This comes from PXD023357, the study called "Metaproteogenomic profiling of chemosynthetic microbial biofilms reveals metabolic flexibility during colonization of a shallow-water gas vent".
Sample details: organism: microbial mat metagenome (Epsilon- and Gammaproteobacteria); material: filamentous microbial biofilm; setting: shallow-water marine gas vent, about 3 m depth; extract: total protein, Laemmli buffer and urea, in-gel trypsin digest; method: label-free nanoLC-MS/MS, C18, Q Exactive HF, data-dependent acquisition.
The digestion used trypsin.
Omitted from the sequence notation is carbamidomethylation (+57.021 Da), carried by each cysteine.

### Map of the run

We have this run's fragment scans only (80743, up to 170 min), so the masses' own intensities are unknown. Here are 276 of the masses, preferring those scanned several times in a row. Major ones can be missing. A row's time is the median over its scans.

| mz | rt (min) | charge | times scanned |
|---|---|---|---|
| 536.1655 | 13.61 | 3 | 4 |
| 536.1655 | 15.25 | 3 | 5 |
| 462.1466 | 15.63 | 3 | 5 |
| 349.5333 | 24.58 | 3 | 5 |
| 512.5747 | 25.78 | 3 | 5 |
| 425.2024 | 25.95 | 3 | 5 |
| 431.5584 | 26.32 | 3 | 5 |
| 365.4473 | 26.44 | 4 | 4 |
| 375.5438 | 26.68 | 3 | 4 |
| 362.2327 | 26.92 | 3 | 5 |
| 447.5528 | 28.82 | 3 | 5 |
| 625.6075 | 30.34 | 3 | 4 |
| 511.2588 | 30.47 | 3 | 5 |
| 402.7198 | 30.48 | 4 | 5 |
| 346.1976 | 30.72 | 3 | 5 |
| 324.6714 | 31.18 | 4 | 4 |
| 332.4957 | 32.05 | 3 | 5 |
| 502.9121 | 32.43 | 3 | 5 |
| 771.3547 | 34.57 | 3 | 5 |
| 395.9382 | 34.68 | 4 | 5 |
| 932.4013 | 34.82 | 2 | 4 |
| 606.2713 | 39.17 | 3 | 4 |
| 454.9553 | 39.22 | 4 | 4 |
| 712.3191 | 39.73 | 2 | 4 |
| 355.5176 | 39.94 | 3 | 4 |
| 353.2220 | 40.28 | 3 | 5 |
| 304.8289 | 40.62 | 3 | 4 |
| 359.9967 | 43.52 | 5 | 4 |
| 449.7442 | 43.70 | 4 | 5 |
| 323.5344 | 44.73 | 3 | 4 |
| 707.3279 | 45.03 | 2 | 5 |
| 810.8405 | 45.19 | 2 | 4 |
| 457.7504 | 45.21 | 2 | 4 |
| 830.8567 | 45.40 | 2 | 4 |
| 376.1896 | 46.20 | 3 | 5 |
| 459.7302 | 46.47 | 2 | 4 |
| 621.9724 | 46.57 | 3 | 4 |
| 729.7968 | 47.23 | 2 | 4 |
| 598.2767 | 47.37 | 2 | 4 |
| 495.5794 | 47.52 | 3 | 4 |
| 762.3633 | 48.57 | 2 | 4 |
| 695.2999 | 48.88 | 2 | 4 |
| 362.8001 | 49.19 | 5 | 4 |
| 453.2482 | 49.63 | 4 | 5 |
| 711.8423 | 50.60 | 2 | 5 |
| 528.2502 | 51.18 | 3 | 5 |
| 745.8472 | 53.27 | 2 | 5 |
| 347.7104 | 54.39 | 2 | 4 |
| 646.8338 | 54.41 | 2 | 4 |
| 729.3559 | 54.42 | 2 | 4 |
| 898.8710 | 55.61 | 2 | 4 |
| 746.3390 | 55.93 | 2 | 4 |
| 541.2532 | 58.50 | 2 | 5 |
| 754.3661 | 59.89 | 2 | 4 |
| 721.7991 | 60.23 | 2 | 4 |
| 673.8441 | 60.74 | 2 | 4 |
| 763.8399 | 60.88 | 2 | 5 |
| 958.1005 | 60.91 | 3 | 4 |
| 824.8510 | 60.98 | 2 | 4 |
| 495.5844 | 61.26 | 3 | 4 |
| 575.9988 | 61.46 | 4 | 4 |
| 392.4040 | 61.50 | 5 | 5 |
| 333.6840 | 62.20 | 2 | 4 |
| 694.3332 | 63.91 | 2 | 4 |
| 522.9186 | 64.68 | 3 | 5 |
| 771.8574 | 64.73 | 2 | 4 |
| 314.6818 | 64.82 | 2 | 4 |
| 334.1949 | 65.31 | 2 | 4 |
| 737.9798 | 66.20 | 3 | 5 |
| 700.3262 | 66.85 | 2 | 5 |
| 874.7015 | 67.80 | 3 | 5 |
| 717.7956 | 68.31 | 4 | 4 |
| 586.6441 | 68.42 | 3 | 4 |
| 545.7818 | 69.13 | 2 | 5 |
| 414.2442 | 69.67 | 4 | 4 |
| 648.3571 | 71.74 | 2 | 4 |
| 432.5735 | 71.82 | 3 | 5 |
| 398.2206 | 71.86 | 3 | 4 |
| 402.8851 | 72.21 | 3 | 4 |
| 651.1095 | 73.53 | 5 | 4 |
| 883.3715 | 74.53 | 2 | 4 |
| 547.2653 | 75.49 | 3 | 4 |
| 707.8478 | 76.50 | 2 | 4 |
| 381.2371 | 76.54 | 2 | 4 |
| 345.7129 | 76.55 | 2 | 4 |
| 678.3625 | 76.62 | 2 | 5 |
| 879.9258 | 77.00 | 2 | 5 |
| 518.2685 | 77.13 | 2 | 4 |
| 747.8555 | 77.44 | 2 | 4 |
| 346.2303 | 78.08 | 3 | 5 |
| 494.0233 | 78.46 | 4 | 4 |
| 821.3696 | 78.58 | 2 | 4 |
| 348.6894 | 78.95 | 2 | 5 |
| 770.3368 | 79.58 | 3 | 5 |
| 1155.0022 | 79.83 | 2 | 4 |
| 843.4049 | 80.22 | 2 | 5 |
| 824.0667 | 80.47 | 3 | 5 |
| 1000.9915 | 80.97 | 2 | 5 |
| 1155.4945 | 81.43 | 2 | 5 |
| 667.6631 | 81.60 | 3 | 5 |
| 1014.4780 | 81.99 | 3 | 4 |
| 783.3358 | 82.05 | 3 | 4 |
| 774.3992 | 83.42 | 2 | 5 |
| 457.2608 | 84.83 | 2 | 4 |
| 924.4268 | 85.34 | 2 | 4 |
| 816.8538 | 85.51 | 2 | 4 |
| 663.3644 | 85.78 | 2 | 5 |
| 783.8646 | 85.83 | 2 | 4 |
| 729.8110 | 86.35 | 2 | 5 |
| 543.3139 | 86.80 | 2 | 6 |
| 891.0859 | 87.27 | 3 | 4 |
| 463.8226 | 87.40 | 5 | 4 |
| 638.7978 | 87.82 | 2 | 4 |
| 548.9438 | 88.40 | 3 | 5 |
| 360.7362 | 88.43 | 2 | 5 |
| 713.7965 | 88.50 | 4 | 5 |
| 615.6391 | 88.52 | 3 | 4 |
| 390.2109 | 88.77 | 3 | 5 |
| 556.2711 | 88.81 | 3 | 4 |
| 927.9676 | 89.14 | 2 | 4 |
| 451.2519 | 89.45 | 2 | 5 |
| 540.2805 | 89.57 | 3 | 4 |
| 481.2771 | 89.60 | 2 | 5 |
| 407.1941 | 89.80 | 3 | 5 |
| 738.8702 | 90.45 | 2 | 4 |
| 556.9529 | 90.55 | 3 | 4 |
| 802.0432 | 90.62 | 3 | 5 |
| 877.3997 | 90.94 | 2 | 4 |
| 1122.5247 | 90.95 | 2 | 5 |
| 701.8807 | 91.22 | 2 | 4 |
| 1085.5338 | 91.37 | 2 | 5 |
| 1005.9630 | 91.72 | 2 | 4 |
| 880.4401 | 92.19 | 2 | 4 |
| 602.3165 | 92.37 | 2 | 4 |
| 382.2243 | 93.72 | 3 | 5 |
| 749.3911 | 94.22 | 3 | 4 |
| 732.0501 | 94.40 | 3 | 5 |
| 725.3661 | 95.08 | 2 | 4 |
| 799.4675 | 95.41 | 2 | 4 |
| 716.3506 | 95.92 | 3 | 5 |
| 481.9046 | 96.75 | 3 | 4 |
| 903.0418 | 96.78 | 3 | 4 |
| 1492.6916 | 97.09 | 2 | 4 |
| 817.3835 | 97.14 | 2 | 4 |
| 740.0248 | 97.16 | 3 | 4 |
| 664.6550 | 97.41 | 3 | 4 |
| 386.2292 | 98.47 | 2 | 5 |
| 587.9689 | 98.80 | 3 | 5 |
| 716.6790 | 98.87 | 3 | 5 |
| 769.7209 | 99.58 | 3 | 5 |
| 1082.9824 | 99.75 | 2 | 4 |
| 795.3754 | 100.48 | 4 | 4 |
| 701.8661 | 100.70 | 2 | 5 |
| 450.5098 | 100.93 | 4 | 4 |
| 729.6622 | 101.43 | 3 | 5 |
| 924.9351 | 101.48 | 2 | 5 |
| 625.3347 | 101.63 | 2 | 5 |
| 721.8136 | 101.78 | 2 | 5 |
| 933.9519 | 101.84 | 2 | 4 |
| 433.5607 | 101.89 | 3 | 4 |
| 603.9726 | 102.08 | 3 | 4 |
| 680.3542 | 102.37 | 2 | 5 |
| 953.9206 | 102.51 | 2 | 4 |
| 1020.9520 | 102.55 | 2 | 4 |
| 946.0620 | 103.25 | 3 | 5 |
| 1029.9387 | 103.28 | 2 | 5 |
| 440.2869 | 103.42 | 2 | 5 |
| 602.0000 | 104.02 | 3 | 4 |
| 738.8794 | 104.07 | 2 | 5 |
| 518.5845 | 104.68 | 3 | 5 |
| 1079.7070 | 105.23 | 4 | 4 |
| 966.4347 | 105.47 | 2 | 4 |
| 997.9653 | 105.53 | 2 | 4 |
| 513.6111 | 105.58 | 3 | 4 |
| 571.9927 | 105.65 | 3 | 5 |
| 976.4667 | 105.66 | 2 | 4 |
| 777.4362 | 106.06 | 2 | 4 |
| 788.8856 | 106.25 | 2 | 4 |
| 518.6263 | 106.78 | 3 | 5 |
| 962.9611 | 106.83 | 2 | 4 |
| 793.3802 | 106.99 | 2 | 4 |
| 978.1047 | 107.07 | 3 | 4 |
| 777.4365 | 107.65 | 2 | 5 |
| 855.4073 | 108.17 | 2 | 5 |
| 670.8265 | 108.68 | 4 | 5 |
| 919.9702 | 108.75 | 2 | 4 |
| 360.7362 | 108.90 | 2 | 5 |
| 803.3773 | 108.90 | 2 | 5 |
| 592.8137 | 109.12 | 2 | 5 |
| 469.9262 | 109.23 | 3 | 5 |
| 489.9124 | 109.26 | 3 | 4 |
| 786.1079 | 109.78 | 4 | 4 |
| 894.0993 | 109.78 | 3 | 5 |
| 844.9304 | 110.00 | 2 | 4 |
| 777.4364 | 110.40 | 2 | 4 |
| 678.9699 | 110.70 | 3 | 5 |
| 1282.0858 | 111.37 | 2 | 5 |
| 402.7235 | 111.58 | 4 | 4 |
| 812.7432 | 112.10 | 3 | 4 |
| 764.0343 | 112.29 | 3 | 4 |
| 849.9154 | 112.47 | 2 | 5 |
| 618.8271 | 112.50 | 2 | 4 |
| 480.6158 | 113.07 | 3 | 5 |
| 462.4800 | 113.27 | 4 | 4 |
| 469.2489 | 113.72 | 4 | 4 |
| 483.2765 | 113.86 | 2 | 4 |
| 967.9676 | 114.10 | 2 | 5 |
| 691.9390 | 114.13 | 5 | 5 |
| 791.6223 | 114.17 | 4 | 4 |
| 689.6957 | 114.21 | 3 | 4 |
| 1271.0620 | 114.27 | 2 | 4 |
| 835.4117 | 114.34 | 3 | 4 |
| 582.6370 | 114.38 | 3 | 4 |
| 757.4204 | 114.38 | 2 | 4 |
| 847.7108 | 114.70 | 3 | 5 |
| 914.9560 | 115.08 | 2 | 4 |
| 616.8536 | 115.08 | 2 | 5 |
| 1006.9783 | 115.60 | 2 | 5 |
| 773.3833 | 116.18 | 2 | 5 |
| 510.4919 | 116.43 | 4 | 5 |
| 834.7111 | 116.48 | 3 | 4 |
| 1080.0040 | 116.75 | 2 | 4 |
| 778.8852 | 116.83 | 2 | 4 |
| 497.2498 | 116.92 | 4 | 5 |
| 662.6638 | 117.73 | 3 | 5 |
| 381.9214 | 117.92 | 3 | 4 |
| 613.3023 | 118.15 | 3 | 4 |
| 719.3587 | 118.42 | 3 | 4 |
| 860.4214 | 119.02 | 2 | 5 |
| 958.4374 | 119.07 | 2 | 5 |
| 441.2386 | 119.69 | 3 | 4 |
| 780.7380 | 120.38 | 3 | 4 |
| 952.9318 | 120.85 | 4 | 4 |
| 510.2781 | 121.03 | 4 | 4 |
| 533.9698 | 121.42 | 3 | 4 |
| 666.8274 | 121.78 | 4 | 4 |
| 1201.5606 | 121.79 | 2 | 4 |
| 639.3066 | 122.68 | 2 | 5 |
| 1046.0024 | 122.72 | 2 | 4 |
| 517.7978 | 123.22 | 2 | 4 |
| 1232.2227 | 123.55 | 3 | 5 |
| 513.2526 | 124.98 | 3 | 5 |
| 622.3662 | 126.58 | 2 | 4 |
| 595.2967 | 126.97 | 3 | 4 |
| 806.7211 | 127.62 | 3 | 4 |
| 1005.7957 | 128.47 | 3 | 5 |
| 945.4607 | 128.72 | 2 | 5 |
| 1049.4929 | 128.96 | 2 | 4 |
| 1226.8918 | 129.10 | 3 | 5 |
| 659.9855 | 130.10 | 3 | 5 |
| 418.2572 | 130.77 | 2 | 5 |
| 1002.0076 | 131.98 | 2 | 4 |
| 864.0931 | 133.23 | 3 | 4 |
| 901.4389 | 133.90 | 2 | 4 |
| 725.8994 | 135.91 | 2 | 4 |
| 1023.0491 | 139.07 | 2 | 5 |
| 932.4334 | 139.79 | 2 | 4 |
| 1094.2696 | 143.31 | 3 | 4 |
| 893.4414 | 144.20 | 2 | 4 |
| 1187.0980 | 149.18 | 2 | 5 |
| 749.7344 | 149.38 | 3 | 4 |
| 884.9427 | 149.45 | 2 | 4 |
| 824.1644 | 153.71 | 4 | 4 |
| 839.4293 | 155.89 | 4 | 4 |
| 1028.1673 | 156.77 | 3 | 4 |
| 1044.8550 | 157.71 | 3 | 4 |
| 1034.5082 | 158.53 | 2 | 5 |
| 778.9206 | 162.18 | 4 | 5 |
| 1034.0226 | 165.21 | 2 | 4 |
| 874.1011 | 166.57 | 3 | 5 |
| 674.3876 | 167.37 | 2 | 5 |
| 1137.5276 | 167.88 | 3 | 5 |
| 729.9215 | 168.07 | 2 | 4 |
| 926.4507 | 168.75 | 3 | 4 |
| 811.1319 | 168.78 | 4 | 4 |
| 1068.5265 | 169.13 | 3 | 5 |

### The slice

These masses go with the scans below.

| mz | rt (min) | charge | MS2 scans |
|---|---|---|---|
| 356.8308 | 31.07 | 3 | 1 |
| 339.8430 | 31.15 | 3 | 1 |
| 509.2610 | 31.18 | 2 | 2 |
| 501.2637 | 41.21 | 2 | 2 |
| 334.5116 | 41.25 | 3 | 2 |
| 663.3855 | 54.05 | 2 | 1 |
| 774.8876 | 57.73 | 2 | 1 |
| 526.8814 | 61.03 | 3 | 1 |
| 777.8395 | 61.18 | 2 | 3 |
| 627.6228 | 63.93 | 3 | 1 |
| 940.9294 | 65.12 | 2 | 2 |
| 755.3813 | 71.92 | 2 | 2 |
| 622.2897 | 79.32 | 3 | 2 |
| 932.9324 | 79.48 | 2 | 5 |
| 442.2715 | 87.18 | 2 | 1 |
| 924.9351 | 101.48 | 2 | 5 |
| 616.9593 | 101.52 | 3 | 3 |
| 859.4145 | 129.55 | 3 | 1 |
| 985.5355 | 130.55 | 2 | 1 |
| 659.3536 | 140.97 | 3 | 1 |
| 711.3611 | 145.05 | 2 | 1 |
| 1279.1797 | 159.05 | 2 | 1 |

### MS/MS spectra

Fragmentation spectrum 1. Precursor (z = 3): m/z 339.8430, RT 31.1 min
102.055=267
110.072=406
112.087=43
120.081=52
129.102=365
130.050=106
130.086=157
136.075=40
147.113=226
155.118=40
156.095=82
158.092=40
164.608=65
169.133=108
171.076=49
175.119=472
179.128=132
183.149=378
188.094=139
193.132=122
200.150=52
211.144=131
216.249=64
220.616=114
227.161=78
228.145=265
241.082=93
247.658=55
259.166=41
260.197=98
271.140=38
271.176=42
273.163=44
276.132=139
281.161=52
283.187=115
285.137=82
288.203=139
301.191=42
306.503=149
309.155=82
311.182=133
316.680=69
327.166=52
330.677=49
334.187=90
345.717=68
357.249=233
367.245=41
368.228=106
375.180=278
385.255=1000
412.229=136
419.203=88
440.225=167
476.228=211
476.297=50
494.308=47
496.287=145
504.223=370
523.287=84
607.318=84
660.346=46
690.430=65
Likeliest peptide: RAM(+15.99)EEPLR
Certainty: 0.99
Other contenders: n/a
What each peak is: 102.055 immonium E, 112.087 immonium R-NH3, 158.092 y1-NH3+, 175.119 y1+, 188.094 b3++, 193.132 y3++, 200.150 a2+, 228.145 b2+, 271.176 y2-NH3+, 288.203 y2+, 311.182 b3-CH4SO+, 367.245 y3-H2O+, 368.228 y3-NH3+, 375.180 b3+, 385.255 y3+, 440.225 b4-CH4SO+, 476.228 a4+, 496.287 y4-H2O+, 504.223 b4+

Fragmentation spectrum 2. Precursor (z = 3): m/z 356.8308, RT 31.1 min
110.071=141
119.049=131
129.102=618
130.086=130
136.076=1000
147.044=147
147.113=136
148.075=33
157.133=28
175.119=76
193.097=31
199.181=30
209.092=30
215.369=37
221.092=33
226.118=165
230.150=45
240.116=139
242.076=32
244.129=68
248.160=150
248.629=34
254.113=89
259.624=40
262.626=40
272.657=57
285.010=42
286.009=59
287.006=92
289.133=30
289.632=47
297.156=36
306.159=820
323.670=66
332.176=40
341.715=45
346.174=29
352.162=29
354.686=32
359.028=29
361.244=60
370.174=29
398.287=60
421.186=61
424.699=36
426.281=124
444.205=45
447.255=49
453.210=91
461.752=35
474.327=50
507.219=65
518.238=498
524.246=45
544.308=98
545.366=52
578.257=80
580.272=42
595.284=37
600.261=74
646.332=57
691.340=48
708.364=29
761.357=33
Likeliest peptide: YGSDKPDMR
Certainty: 0.99
Other contenders: n/a
What each peak is: 136.076 immonium Y, 175.119 y1+, 193.097 a2+, 221.092 b2+, 244.129 internal DK, 259.624 y4++, 289.133 y2-NH3+, 306.159 y2+, 323.670 y5++, 421.186 y3+, 424.699 y7++, 444.205 y8-H2O++, 453.210 y8++, 518.238 y4+, 646.332 y5+, 761.357 y6+

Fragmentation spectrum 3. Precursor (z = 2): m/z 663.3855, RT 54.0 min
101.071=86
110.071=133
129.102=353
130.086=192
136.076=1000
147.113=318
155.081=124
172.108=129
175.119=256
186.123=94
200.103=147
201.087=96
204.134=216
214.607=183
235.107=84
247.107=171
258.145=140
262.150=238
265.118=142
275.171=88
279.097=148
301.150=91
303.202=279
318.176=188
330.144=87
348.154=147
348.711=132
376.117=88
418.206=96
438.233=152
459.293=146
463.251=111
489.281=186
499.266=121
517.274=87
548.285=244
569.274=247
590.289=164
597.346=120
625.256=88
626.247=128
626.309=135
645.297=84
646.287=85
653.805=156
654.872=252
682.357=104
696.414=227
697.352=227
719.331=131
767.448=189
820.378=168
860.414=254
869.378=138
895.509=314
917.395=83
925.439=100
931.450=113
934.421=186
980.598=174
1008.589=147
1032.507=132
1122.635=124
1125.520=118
Likeliest peptide: R(+14.02)AAGQVVAQINGK
Certainty: 0.60
Other contenders: R(+14.02)AAGQVVAQLNGK (0.25)
The I/L forms fit the peaks equally well.
What each peak is under the best match: 101.071 immonium Q, 129.102 y1-H2O+, 130.086 y1-NH3+, 147.113 y1+, 186.123 y2-H2O+, 200.103 internal AAG, 204.134 y2+, 301.150 y3-NH3+, 318.176 y3+, 348.711 b7++, 597.346 b6+, 654.872 precursor-NH3++, 696.414 b7+, 767.448 b8+, 895.509 b9+, 980.598 a10+, 1008.589 b10+, 1122.635 b11+

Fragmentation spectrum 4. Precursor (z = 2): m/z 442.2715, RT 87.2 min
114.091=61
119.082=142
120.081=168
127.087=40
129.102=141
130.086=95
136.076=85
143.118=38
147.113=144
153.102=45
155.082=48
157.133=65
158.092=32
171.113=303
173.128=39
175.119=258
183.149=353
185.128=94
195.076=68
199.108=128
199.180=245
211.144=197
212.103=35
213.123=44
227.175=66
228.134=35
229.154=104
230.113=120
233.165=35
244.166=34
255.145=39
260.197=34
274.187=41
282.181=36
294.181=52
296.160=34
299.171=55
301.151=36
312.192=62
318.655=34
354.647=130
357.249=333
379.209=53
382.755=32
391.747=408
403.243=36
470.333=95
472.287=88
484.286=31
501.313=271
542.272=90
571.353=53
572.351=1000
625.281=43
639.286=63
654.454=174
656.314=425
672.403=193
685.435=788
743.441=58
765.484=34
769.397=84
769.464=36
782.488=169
Likeliest peptide: TPLANLVR
Certainty: 0.90
Other contenders: n/a
What each peak is: 157.133 internal LA-CO, 158.092 y1-NH3+, 171.113 a2+, 175.119 y1+, 183.149 internal PL-CO, 185.128 internal LA, 199.108 b2+, 211.144 internal PL, 228.134 internal NL, 274.187 y2+, 282.181 internal PLA, 294.181 b3-H2O+, 299.171 internal LAN, 312.192 b3+, 391.747 y7++, 484.286 y4-NH3+, 501.313 y4+, 572.351 y5+, 685.435 y6+, 782.488 y7+

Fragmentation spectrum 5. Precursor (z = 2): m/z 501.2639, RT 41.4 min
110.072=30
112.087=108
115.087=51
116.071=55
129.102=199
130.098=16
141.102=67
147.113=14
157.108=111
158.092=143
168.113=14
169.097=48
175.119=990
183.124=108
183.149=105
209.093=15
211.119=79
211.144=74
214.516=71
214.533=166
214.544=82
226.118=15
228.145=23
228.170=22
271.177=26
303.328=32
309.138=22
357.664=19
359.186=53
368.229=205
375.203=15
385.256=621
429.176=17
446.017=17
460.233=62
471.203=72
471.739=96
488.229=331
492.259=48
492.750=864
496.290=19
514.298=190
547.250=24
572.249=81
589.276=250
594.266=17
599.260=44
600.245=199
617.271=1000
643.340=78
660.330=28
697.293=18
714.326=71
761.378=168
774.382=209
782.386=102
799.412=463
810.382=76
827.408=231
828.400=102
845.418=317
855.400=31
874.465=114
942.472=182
Against scan 1, the neutral mass is about 15.99 Da lighter. Shared peaks include scan 1's b2+, y1+ and y3+. Shifted by that mass: that scan's b3+ to 359.186, b4+ to 488.229.
Likeliest peptide: RAMEEPLR
Certainty: 0.99
Other contenders: n/a
What each peak is: 112.087 immonium R-NH3, 157.108 y1-H2O+, 158.092 y1-NH3+, 175.119 y1+, 183.149 internal PL-CO, 211.119 b2-NH3+, 211.144 internal PL, 228.145 b2+, 271.177 y2-NH3+, 309.138 b5++, 357.664 b6++, 359.186 b3+, 368.229 y3-NH3+, 385.256 y3+, 460.233 a4+, 471.203 b4-NH3+, 488.229 b4+, 492.259 precursor-H2O++, 492.750 precursor-NH3++, 496.290 y4-H2O+, 514.298 y4+, 589.276 a5+, 599.260 b5-H2O+, 600.245 b5-NH3+, 617.271 b5+, 643.340 y5+, 697.293 b6-NH3+, 714.326 b6+, 774.382 y6+, 799.412 a7+, 810.382 b7-NH3+, 827.408 b7+, 845.418 y7+

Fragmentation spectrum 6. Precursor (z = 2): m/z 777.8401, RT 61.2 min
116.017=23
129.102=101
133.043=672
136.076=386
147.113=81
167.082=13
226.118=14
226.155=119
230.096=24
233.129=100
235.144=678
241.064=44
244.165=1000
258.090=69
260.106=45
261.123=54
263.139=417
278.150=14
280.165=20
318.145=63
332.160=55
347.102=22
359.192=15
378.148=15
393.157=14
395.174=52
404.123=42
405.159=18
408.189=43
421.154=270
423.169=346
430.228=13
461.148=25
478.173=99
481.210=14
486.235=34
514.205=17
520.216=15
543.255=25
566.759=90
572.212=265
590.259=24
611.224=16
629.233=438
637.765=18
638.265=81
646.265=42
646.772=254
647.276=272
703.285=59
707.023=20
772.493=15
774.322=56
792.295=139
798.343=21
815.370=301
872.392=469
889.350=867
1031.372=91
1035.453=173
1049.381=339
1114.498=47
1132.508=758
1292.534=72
Likeliest peptide: YVCPYGPAGCADPK
Certainty: 0.99
Other contenders: n/a
What each peak is: 129.102 y1-H2O+, 133.043 immonium C(cam), 136.076 immonium Y, 147.113 y1+, 226.118 internal GPA, 226.155 y2-H2O+, 230.096 internal CP-CO, 233.129 internal PY-CO, 235.144 a2+, 244.165 y2+, 258.090 internal CP, 260.106 internal VC, 261.123 internal PY, 263.139 b2+, 318.145 internal PYG, 347.102 internal CAD, 359.192 y3+, 395.174 a3+, 404.123 internal GCAD, 405.159 b3-H2O+, 408.189 y8++, 421.154 internal CPY, 423.169 b3+, 430.228 y4+, 478.173 internal CPYG, 486.235 internal PYGPA, 520.216 b4+, 543.255 internal PYGPAG, 566.759 y11++, 572.212 internal PAGCAD, 590.259 y5+, 637.765 y12-H2O++, 638.265 y12-NH3++, 646.772 y12++, 647.276 y6+, 798.343 y8-NH3+, 815.370 y8+, 872.392 y9+, 1035.453 y10+, 1114.498 y11-H2O+, 1132.508 y11+, 1292.534 y12+

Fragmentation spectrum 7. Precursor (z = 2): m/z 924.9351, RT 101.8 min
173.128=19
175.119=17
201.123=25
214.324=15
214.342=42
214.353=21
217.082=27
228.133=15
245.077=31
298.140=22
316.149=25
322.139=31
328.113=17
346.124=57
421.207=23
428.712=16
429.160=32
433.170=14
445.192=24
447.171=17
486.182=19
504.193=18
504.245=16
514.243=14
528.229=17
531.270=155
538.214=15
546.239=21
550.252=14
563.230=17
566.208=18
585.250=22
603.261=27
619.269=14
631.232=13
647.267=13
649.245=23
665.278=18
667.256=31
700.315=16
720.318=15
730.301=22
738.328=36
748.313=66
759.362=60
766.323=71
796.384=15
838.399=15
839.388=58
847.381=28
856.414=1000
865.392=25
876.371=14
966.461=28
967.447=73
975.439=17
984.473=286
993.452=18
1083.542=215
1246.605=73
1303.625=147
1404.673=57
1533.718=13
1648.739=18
Likeliest peptide: VTDETGYVQPPMPQMR
Certainty: 0.99
Other contenders: n/a
What each peak is: 173.128 a2+, 175.119 y1+, 201.123 b2+, 217.082 internal TD, 228.133 internal VQ, 245.077 internal DE, 298.140 b3-H2O+, 316.149 b3+, 322.139 internal TGY, 328.113 internal TDE-H2O, 346.124 internal TDE, 421.207 internal TGYV, 445.192 b4+, 447.171 internal TDET, 514.243 y4-NH3+, 528.229 b5-H2O+, 531.270 y4+, 546.239 b5+, 585.250 b6-H2O+, 603.261 b6+, 738.328 a7+, 748.313 b7-H2O+, 759.362 y6+, 766.323 b7+, 839.388 y7-NH3+, 847.381 b8-H2O+, 856.414 y7+, 865.392 b8+, 967.447 y8-NH3+, 975.439 b9-H2O+, 984.473 y8+, 993.452 b9+, 1083.542 y9+, 1246.605 y10+, 1303.625 y11+, 1404.673 y12+, 1533.718 y13+, 1648.739 y14+

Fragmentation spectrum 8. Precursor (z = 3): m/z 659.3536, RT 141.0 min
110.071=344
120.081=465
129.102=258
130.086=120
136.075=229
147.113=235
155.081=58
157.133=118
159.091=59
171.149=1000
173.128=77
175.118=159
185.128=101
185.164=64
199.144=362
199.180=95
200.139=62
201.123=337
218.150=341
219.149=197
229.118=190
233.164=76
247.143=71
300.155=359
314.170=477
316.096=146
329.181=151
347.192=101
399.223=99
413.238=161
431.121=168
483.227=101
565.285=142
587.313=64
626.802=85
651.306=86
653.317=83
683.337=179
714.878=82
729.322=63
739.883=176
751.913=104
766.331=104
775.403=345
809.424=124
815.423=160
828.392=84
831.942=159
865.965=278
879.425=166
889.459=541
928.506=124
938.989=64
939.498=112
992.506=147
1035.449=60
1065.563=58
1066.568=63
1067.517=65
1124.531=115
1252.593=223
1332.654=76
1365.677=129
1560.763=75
Likeliest peptide: VVDIAIIGAGPGGMATAIEAK + a sodium ion in place of a proton (+21.982 Da) (site open)
Certainty: 0.90
Other contenders: n/a
What each peak is: 129.102 y1-H2O+, 130.086 y1-NH3+, 147.113 y1+, 155.081 internal GP, 157.133 internal IA-CO, 171.149 a2+, 185.128 internal IA, 199.144 b2+, 200.139 y2-H2O+, 201.123 y2-NH3+, 218.150 y2+, 229.118 internal DI, 300.155 internal DIA, 314.170 b3+, 399.223 internal VDIA, 413.238 internal DIAI, 626.802 y14++, 683.337 y15++, 739.883 y16++, 775.403 y17++, 831.942 y18++, 889.459 y19++, 938.989 y20++, 939.498 y20++ 13C, 1067.517 y11+, 1124.531 y12+, 1252.593 y14+, 1365.677 y15+

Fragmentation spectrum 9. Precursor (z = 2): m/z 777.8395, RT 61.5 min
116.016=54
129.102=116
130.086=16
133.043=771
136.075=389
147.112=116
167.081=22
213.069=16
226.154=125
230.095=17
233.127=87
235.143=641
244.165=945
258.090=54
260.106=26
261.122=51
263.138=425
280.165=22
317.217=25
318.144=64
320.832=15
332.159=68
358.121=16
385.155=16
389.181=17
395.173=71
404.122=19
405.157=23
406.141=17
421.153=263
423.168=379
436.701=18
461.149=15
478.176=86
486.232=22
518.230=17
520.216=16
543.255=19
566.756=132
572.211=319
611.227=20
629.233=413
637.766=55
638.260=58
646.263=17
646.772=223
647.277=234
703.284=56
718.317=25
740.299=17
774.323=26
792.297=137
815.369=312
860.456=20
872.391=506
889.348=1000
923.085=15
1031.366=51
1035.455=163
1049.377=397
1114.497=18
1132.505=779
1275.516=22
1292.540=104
Same precursor as scan 6 and at about the same time. Recurring here: scan 6's y6+, y8+, y9+, y10+, y11+, y11++, y12+ and y12++.
Likeliest peptide: YVCPYGPAGCADPK
Certainty: 0.99
Other contenders: n/a
What each peak is: 129.102 y1-H2O+, 130.086 y1-NH3+, 133.043 immonium C(cam), 136.075 immonium Y, 147.112 y1+, 226.154 y2-H2O+, 230.095 internal CP-CO, 233.127 internal PY-CO, 235.143 a2+, 244.165 y2+, 258.090 internal CP, 260.106 internal VC, 261.122 internal PY, 263.138 b2+, 318.144 internal PYG, 389.181 internal YGPA, 395.173 a3+, 404.122 internal GCAD, 405.157 b3-H2O+, 421.153 internal CPY, 423.168 b3+, 436.701 y9++, 478.176 internal CPYG, 486.232 internal PYGPA, 518.230 y10++, 520.216 b4+, 543.255 internal PYGPAG, 566.756 y11++, 572.211 internal PAGCAD, 637.766 y12-H2O++, 638.260 y12-NH3++, 646.772 y12++, 647.277 y6+, 718.317 y7+, 740.299 b6+, 815.369 y8+, 872.391 y9+, 1035.455 y10+, 1114.497 y11-H2O+, 1132.505 y11+, 1275.516 y12-NH3+, 1292.540 y12+

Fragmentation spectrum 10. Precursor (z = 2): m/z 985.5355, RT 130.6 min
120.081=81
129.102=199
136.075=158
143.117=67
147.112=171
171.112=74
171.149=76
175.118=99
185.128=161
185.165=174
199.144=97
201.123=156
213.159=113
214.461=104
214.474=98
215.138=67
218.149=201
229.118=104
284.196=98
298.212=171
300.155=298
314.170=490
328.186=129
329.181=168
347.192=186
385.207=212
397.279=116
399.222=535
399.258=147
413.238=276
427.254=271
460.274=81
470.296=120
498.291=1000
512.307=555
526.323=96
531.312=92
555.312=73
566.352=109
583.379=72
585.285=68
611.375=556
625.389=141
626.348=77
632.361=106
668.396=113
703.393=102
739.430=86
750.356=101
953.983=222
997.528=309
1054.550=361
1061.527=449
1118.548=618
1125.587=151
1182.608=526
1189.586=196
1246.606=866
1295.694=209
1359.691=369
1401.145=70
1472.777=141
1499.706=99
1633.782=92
Relative to scan 8, the neutral mass is about 5.98 Da lighter. The peaks in common include scan 8's b2+, b3+, y1+ and y2+. Shifted by that mass: scan 8's y11+ to 1061.527, y12+ to 1118.548, y14+ to 1246.606, y15+ to 1359.691.
Likeliest peptide: VVDIAIIGAGPGGM(+15.99)ATAIEAK
Certainty: 0.99
Other contenders: n/a
What each peak is: 129.102 y1-H2O+, 143.117 internal IG-CO, 147.112 y1+, 171.112 internal IG, 171.149 a2+, 185.128 internal IA, 199.144 b2+, 201.123 y2-NH3+, 218.149 y2+, 229.118 internal DI, 284.196 internal IIG, 298.212 internal IAI, 300.155 internal DIA, 314.170 b3+, 328.186 internal VDI, 329.181 y3-H2O+, 347.192 y3+, 385.207 internal AIEA, 399.222 internal VDIA, 399.258 a4+, 413.238 internal DIAI, 427.254 b4+, 460.274 y4+, 470.296 a5+, 498.291 b5+, 531.312 y5+, 583.379 a6+, 611.375 b6+, 632.361 y6+, 703.393 y7+, 997.528 y11-CH4SO+, 1054.550 y12-CH4SO+, 1061.527 y11+, 1118.548 y12+, 1125.587 y13-CH4SO+, 1182.608 y14-CH4SO+, 1189.586 y13+, 1246.606 y14+, 1295.694 y15-CH4SO+, 1359.691 y15+, 1472.777 y16+

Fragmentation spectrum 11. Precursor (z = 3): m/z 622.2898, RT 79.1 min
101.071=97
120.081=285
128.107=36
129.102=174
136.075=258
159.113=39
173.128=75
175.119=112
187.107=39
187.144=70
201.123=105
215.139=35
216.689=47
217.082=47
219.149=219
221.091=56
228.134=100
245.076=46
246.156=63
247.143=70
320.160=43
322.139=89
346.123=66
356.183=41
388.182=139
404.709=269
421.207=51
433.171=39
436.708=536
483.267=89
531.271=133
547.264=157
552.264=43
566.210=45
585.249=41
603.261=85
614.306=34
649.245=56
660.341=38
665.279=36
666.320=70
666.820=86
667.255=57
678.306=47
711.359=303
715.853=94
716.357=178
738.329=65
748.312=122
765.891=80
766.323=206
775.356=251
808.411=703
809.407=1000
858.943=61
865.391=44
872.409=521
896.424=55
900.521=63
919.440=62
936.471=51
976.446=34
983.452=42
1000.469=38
Against scan 7, this peptide measures about 15.99 Da heavier. Shared peaks include scan 7's b2+, b6+, b7+, b8+ and y1+. Shifted by that mass: scan 7's y4+ to 547.264, y6+ to 775.356, y7+ to 872.409, y8+ to 1000.469.
Likeliest peptide: VTDETGYVQPPMPQM(+15.99)R
Certainty: 0.55
Other contenders: VTDETGYVQPPM(+15.99)PQMR (0.45)
Too few site-determining ions to place the modification firmly.
What each peak is under the best match: 101.071 immonium Q, 136.075 immonium Y, 173.128 a2+, 175.119 y1+, 201.123 b2+, 320.160 internal GYV, 322.139 internal TGY, 346.123 internal TDE, 356.183 y6-CH4SO++, 388.182 y6++, 404.709 y7-CH4SO++, 421.207 internal TGYV, 436.708 y7++, 483.267 y4-CH4SO+, 547.264 y4+, 585.249 b6-H2O+, 603.261 b6+, 614.306 y5-CH4SO+, 678.306 y5+, 711.359 y6-CH4SO+, 738.329 a7+, 748.312 b7-H2O+, 766.323 b7+, 775.356 y6+, 808.411 y7-CH4SO+, 865.391 b8+, 872.409 y7+, 936.471 y8-CH4SO+, 1000.469 y8+

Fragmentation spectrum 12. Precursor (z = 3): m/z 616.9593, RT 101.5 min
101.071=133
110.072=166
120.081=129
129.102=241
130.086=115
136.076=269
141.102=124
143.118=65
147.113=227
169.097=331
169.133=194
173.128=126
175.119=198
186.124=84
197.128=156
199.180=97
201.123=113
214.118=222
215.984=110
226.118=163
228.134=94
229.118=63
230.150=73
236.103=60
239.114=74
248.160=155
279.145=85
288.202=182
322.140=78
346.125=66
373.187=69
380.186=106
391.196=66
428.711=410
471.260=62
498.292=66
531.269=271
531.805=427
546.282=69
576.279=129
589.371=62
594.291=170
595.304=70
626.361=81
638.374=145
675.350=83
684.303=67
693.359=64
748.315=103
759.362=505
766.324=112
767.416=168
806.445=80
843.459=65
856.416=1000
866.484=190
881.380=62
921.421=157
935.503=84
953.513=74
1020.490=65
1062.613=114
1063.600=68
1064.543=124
The same neutral mass as scan 7, in a different charge state and at about the same time. Recurring here: that scan's b2+, b7+, y1+, y4+, y6+ and y7+.
Likeliest peptide: VTDETGYVQPPMPQMR
Certainty: 0.90
Other contenders: n/a
What each peak is: 101.071 immonium Q, 136.076 immonium Y, 173.128 a2+, 175.119 y1+, 201.123 b2+, 322.140 internal TGY, 346.125 internal TDE, 380.186 y6++, 391.196 internal YVQ, 428.711 y7++, 531.269 y4+, 748.315 b7-H2O+, 759.362 y6+, 766.324 b7+, 856.416 y7+

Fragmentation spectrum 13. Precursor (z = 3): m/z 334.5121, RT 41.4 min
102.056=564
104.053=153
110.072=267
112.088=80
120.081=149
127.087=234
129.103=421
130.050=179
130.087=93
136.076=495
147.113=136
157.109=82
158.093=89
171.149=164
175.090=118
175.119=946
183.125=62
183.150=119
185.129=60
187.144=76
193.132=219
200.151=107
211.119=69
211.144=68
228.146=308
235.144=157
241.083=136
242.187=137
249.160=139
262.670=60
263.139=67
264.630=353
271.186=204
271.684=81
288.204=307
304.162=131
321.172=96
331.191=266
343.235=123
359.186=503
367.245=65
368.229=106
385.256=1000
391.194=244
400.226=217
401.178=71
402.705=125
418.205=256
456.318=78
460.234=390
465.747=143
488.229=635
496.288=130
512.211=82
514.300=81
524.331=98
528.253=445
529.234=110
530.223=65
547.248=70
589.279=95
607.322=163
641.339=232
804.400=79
The same neutral mass as scan 5, at another charge and at about the same time. Recurring here: that scan's b2+, b3+, b4+, y1+, y3+ and y4+.
Likeliest peptide: RAMEEPLR
Certainty: 0.99
Other contenders: n/a
What each peak is: 102.056 immonium E, 104.053 immonium M, 112.088 immonium R-NH3, 157.109 y1-H2O+, 158.093 y1-NH3+, 175.119 y1+, 193.132 y3++, 200.151 a2+, 211.119 b2-NH3+, 228.146 b2+, 288.204 y2+, 331.191 a3+, 359.186 b3+, 367.245 y3-H2O+, 368.229 y3-NH3+, 385.256 y3+, 460.234 a4+, 488.229 b4+, 496.288 y4-H2O+, 514.300 y4+

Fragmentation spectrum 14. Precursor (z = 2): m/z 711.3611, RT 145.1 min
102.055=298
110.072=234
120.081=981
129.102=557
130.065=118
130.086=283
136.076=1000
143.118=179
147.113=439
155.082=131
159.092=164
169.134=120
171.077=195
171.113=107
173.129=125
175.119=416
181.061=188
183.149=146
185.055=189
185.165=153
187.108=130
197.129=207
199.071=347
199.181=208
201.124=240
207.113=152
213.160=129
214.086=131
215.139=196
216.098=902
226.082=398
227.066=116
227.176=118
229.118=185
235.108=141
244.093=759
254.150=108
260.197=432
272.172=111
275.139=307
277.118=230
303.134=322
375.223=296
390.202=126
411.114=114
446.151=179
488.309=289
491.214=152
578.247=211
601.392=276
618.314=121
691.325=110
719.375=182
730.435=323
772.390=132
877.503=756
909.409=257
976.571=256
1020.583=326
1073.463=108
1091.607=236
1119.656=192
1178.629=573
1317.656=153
Likeliest peptide: NESDVFEILDLK
Certainty: 0.99
Other contenders: n/a
What each peak is: 102.055 immonium E, 120.081 immonium F, 129.102 y1-H2O+, 130.086 y1-NH3+, 147.113 y1+, 199.181 internal IL-CO, 201.124 internal LD-CO, 216.098 a2+, 226.082 b2-H2O+, 227.066 b2-NH3+, 227.176 internal IL, 229.118 internal LD, 244.093 b2+, 260.197 y2+, 277.118 internal FE, 375.223 y3+, 390.202 internal FEI, 446.151 b4+, 488.309 y4+, 491.214 internal DVFE, 601.392 y5+, 730.435 y6+, 877.503 y7+, 976.571 y8+, 1091.607 y9+, 1178.629 y10+

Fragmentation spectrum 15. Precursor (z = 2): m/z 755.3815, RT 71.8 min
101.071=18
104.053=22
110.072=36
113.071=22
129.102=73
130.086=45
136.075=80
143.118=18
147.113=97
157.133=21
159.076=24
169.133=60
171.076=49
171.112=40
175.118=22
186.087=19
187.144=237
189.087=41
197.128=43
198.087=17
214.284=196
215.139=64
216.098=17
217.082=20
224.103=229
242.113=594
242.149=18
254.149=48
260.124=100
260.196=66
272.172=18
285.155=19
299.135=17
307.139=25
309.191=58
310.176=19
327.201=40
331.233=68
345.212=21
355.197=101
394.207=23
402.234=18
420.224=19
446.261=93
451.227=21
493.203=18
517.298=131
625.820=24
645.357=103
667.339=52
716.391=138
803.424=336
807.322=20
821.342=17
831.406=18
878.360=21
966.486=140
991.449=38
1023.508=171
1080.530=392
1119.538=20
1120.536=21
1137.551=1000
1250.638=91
Likeliest peptide: ASTLGGGYSAQADALK
Certainty: 0.99
Other contenders: n/a
What each peak is: 101.071 immonium Q, 129.102 y1-H2O+, 130.086 y1-NH3+, 136.075 immonium Y, 143.118 internal LG-CO, 147.113 y1+, 159.076 b2+, 171.076 internal ST-H2O, 171.112 internal LG, 187.144 internal TL-CO, 189.087 internal ST, 197.128 internal TL-H2O, 215.139 internal TL, 242.113 b3-H2O+, 260.124 b3+, 260.196 y2+, 285.155 internal LGGG, 331.233 y3+, 355.197 b4-H2O+, 446.261 y4+, 517.298 y5+, 625.820 y13++, 645.357 y6+, 667.339 y14-H2O++, 716.391 y7+, 803.424 y8+, 966.486 y9+, 1023.508 y10+, 1080.530 y11+, 1119.538 y12-H2O+, 1120.536 y12-H2O+ 13C, 1137.551 y12+, 1250.638 y13+

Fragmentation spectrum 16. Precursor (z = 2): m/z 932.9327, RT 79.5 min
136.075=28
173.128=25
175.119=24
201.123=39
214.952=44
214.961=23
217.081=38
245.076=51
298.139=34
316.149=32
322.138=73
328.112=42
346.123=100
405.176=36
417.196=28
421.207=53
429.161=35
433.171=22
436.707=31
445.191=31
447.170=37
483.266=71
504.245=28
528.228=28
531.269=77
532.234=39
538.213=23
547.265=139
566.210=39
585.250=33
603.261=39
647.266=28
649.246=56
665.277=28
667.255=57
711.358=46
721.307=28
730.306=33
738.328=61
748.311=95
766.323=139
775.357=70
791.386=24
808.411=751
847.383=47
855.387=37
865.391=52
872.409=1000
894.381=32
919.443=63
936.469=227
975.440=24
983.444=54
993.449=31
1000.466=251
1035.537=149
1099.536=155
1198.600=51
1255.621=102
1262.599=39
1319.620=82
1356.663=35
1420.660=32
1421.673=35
Compared with scan 12, this peptide measures about 15.99 Da heavier. Shared peaks include scan 12's b2+, b7+ and y1+. Shifted by that mass: that scan's y4+ to 547.265, y6+ to 775.357, y7+ to 872.409.
Likeliest peptide: VTDETGYVQPPMPQM(+15.99)R
Certainty: 0.60
Other contenders: VTDETGYVQPPM(+15.99)PQMR (0.40)
Too few site-determining ions to place the modification firmly.
What each peak is under the best match: 136.075 immonium Y, 173.128 a2+, 175.119 y1+, 201.123 b2+, 217.081 internal TD, 245.076 internal DE, 298.139 b3-H2O+, 316.149 b3+, 322.138 internal TGY, 328.112 internal TDE-H2O, 346.123 internal TDE, 417.196 a4+, 421.207 internal TGYV, 445.191 b4+, 447.170 internal TDET, 483.266 y4-CH4SO+, 528.228 b5-H2O+, 547.265 y4+, 585.250 b6-H2O+, 603.261 b6+, 711.358 y6-CH4SO+, 738.328 a7+, 748.311 b7-H2O+, 766.323 b7+, 775.357 y6+, 808.411 y7-CH4SO+, 847.383 b8-H2O+, 855.387 y7-NH3+, 865.391 b8+, 872.409 y7+, 936.469 y8-CH4SO+, 975.440 b9-H2O+, 983.444 y8-NH3+, 993.449 b9+, 1000.466 y8+, 1035.537 y9-CH4SO+, 1099.536 y9+, 1198.600 y10-CH4SO+, 1255.621 y11-CH4SO+, 1262.599 y10+, 1319.620 y11+, 1356.663 y12-CH4SO+, 1420.660 y12+, 1421.673 y12+ 13C

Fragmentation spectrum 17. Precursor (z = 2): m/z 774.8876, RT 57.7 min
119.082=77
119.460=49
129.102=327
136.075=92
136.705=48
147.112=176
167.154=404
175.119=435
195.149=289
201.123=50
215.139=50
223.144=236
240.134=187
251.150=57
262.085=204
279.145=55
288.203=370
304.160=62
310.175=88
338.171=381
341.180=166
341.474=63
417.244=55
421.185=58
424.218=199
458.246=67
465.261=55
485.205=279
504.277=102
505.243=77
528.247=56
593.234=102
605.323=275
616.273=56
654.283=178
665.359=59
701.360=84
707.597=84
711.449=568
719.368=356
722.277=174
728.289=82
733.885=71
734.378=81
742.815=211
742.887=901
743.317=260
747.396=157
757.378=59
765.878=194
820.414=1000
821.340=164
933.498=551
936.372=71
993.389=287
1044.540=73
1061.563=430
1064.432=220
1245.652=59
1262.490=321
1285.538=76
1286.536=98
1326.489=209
Likeliest peptide: (-17.03)-QKTM(+15.99)QLTNTSELR
Certainty: 0.99
Other contenders: n/a
What each peak is: 175.119 y1+, 240.134 b2+, 288.203 y2+, 341.180 b3+, 417.244 y3+, 424.218 b4-CH4SO+, 458.246 y8-H2O++, 504.277 y4+, 505.243 internal KTM(+15.99)Q, 605.323 y5+, 616.273 b5+, 665.359 b6-CH4SO+, 701.360 y6-H2O+, 719.368 y6+, 742.887 precursor-CH4SO++, 765.878 precursor-H2O++, 820.414 y7+, 933.498 y8+, 1044.540 y9-NH3+, 1061.563 y9+

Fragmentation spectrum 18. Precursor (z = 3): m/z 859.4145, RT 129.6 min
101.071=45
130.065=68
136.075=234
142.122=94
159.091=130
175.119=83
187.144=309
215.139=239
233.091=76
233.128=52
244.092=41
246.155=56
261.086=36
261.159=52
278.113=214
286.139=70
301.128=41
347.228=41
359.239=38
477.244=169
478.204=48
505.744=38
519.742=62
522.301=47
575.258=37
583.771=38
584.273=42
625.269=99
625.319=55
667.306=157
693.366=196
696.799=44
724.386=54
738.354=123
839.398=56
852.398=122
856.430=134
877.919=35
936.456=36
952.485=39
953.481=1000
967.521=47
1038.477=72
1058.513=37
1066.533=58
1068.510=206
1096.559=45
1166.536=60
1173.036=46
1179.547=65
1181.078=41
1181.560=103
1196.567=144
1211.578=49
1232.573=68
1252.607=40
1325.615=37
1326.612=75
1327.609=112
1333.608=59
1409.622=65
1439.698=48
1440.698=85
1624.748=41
Likeliest peptide: ITPENHFINWQQDPYGNYLAR
Certainty: 0.99
Other contenders: n/a
What each peak is: 101.071 immonium Q, 136.075 immonium Y, 159.091 immonium W, 175.119 y1+, 187.144 a2+, 215.139 b2+, 244.092 internal EN, 246.155 y2+, 261.159 internal FI, 278.113 internal NY, 301.128 internal NW, 359.239 y3+, 477.244 y8++, 478.204 internal PENH, 522.301 y4+, 625.269 internal PENHF, 693.366 y6+, 738.354 internal PENHFI, 839.398 b7+, 852.398 b14-NH3++, 856.430 y7+, 936.456 y8-NH3+, 952.485 b8+, 953.481 y8+, 1066.533 b9+, 1068.510 y9+, 1173.036 y19-NH3++, 1179.547 y10-NH3+, 1181.560 y19++, 1196.567 y10+, 1252.607 b10+, 1624.748 y13+

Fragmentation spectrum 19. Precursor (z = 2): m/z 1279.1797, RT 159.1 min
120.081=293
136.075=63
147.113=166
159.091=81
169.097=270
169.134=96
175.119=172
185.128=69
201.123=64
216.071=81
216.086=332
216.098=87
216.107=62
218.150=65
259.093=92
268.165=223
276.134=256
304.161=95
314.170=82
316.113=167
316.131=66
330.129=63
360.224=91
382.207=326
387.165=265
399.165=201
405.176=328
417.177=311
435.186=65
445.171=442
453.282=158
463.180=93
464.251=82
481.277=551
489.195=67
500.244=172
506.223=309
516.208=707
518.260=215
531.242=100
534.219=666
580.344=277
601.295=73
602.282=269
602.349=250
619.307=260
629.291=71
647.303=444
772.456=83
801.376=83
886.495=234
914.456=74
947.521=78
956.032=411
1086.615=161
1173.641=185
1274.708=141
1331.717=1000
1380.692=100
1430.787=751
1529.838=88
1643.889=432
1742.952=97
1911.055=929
Likeliest peptide: EEGFAIPAVNVVGTSSINAVLEAAAK
Certainty: 0.99
Other contenders: n/a
What each peak is: 120.081 immonium F, 147.113 y1+, 169.097 internal PA, 185.128 internal AI, 201.123 y2-NH3+, 218.150 y2+, 259.093 b2+, 268.165 internal PAV, 276.134 internal GFA, 314.170 internal LEA, 316.113 b3+, 360.224 y4+, 382.207 internal PAVN, 405.176 internal EGFA, 435.186 a4+, 445.171 b4-H2O+, 463.180 b4+, 481.277 internal PAVNV, 506.223 a5+, 516.208 b5-H2O+, 534.219 b5+, 580.344 internal PAVNVV, 602.349 y6+, 619.307 a6+, 629.291 b6-H2O+, 647.303 b6+, 772.456 y8+, 886.495 y9+, 914.456 b9+, 947.521 y20-NH3++, 956.032 y20++, 1086.615 y11+, 1173.641 y12+, 1274.708 y13+, 1331.717 y14+, 1430.787 y15+, 1529.838 y16+, 1643.889 y17+, 1742.952 y18+, 1911.055 y20+

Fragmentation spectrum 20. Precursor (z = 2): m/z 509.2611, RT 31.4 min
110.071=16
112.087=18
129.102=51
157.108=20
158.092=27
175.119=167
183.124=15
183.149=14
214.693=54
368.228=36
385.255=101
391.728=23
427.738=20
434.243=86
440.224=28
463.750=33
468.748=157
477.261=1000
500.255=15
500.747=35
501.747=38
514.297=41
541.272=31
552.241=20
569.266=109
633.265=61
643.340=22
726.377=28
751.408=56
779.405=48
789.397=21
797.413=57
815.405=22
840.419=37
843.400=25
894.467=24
Against scan 13, this peptide measures about 15.99 Da heavier. The peaks in common include that scan's y1+, y3+ and y4+.
Likeliest peptide: RAM(+15.99)EEPLR
Certainty: 0.99
Other contenders: n/a
What each peak is: 112.087 immonium R-NH3, 157.108 y1-H2O+, 158.092 y1-NH3+, 175.119 y1+, 368.228 y3-NH3+, 385.255 y3+, 440.224 b4-CH4SO+, 477.261 precursor-CH4SO++, 500.255 precursor-H2O++, 500.747 precursor-NH3++, 514.297 y4+, 569.266 b5-CH4SO+, 633.265 b5+, 643.340 y5+, 726.377 y6-CH4SO+, 779.405 b7-CH4SO+, 797.413 y7-CH4SO+, 815.405 a7+, 843.400 b7+

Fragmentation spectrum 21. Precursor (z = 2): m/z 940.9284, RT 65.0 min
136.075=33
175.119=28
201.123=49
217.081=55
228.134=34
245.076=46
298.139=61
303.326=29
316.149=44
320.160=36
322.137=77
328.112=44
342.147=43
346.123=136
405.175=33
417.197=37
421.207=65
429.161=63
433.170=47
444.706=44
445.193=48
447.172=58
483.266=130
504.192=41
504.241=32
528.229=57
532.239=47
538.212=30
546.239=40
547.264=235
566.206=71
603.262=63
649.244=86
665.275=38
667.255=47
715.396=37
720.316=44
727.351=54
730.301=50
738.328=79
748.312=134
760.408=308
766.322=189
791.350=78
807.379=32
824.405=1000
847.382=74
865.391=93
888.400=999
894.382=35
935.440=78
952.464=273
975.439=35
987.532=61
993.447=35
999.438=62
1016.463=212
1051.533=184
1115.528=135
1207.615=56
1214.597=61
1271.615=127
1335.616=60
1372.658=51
Compared with scan 12, this peptide measures about 31.99 Da heavier. The peaks in common include that scan's b2+, b7+ and y1+. Shifted by that mass: scan 12's y6+ to 791.350, y7+ to 888.400.
Likeliest peptide: VTDETGYVQPPM(+15.99)PQM(+15.99)R
Certainty: 0.99
Other contenders: n/a
What each peak is: 136.075 immonium Y, 175.119 y1+, 201.123 b2+, 217.081 internal TD, 228.134 internal VQ, 245.076 internal DE, 298.139 b3-H2O+, 316.149 b3+, 320.160 internal GYV, 322.137 internal TGY, 328.112 internal TDE-H2O, 342.147 internal PPM(+15.99), 346.123 internal TDE, 417.197 a4+, 421.207 internal TGYV, 445.193 b4+, 447.172 internal TDET, 483.266 y4-CH4SO+, 528.229 b5-H2O+, 546.239 b5+, 547.264 y4+, 603.262 b6+, 727.351 y6-CH4SO+, 738.328 a7+, 748.312 b7-H2O+, 766.322 b7+, 791.350 y6+, 824.405 y7-CH4SO+, 847.382 b8-H2O+, 865.391 b8+, 888.400 y7+, 952.464 y8-CH4SO+, 975.439 b9-H2O+, 993.447 b9+, 999.438 y8-NH3+, 1016.463 y8+, 1051.533 y9-CH4SO+, 1115.528 y9+, 1214.597 y10-CH4SO+, 1271.615 y11-CH4SO+, 1335.616 y11+, 1372.658 y12-CH4SO+

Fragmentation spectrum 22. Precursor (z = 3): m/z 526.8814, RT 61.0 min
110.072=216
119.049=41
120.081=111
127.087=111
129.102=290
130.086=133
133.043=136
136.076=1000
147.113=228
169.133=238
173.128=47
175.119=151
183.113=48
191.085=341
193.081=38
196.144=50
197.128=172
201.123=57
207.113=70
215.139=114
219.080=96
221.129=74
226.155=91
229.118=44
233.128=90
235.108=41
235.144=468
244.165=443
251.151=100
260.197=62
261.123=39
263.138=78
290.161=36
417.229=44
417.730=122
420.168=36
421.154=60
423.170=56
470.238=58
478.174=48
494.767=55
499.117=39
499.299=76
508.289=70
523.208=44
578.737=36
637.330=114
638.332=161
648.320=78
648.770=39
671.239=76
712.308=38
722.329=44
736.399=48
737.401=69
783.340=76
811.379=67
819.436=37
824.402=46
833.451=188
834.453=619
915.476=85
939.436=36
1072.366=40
Likeliest peptide: YVCPYGPAGCADPK plus an aluminium ion in place of three protons (+23.958 Da), site not determined
Certainty: 0.40
Other contenders: n/a
What each peak is: 129.102 y1-H2O+, 130.086 y1-NH3+, 133.043 immonium C(cam), 136.076 immonium Y, 147.113 y1+, 226.155 y2-H2O+, 235.144 a2+, 244.165 y2+, 263.138 b2+, 420.168 y8++, 421.154 internal CPY, 423.170 b3+, 478.174 internal CPYG, 578.737 y11++, 671.239 y6+

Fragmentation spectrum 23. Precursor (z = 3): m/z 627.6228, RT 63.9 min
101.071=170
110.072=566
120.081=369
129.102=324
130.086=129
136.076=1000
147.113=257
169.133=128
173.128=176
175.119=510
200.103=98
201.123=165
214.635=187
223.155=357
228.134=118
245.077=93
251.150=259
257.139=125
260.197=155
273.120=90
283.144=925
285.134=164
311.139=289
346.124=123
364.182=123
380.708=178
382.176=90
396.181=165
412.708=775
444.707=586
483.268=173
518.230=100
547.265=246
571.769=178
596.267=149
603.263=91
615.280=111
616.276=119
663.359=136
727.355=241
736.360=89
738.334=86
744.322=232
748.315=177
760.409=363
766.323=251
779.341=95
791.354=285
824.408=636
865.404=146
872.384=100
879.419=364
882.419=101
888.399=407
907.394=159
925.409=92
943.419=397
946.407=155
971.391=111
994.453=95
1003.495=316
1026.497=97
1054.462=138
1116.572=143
Same neutral mass as scan 21, in a different charge state. Shared peaks include scan 21's b2+, b6+, b7+, y1+, y4+, y6+ and y7+.
Likeliest peptide: VTDETGYVQPPM(+15.99)PQM(+15.99)R
Certainty: 0.99
Other contenders: n/a
What each peak is: 101.071 immonium Q, 136.076 immonium Y, 173.128 a2+, 175.119 y1+, 201.123 b2+, 346.124 internal TDE, 364.182 y6-CH4SO++, 396.181 y6++, 412.708 y7-CH4SO++, 444.707 y7++, 483.268 y4-CH4SO+, 547.265 y4+, 603.263 b6+, 727.355 y6-CH4SO+, 738.334 a7+, 748.315 b7-H2O+, 766.323 b7+, 791.354 y6+, 824.408 y7-CH4SO+, 888.399 y7+

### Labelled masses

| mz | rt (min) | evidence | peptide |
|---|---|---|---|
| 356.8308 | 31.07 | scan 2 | YGSDKPDMR |
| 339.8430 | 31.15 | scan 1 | RAM(+15.99)EEPLR |
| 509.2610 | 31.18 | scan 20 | RAM(+15.99)EEPLR |
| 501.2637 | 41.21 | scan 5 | RAMEEPLR |
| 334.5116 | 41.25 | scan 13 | RAMEEPLR |
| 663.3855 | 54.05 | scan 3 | R(+14.02)AAGQVVAQINGK (I or L uncertain) |
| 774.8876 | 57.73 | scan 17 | (-17.03)-QKTM(+15.99)QLTNTSELR |
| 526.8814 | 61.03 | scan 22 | YVCPYGPAGCADPK with an aluminium ion in place of three protons (+23.958 Da); the site is not settled (only a guess) |
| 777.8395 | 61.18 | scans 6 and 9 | YVCPYGPAGCADPK |
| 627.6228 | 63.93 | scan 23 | VTDETGYVQPPM(+15.99)PQM(+15.99)R |
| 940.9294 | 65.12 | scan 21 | VTDETGYVQPPM(+15.99)PQM(+15.99)R |
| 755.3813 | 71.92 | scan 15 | ASTLGGGYSAQADALK |
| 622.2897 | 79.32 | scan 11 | VTDETGYVQPPMPQM(+15.99)R (site uncertain) |
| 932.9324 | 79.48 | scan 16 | VTDETGYVQPPMPQM(+15.99)R (site uncertain) |
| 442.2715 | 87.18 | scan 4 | TPLANLVR |
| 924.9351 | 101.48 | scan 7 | VTDETGYVQPPMPQMR |
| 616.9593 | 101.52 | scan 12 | VTDETGYVQPPMPQMR |
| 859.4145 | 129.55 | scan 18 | ITPENHFINWQQDPYGNYLAR |
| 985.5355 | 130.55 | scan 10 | VVDIAIIGAGPGGM(+15.99)ATAIEAK |
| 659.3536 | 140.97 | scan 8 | VVDIAIIGAGPGGMATAIEAK with a sodium ion in place of a proton (+21.982 Da) (unlocalised) |
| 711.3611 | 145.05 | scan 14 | NESDVFEILDLK |
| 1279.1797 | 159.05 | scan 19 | EEGFAIPAVNVVGTSSINAVLEAAAK |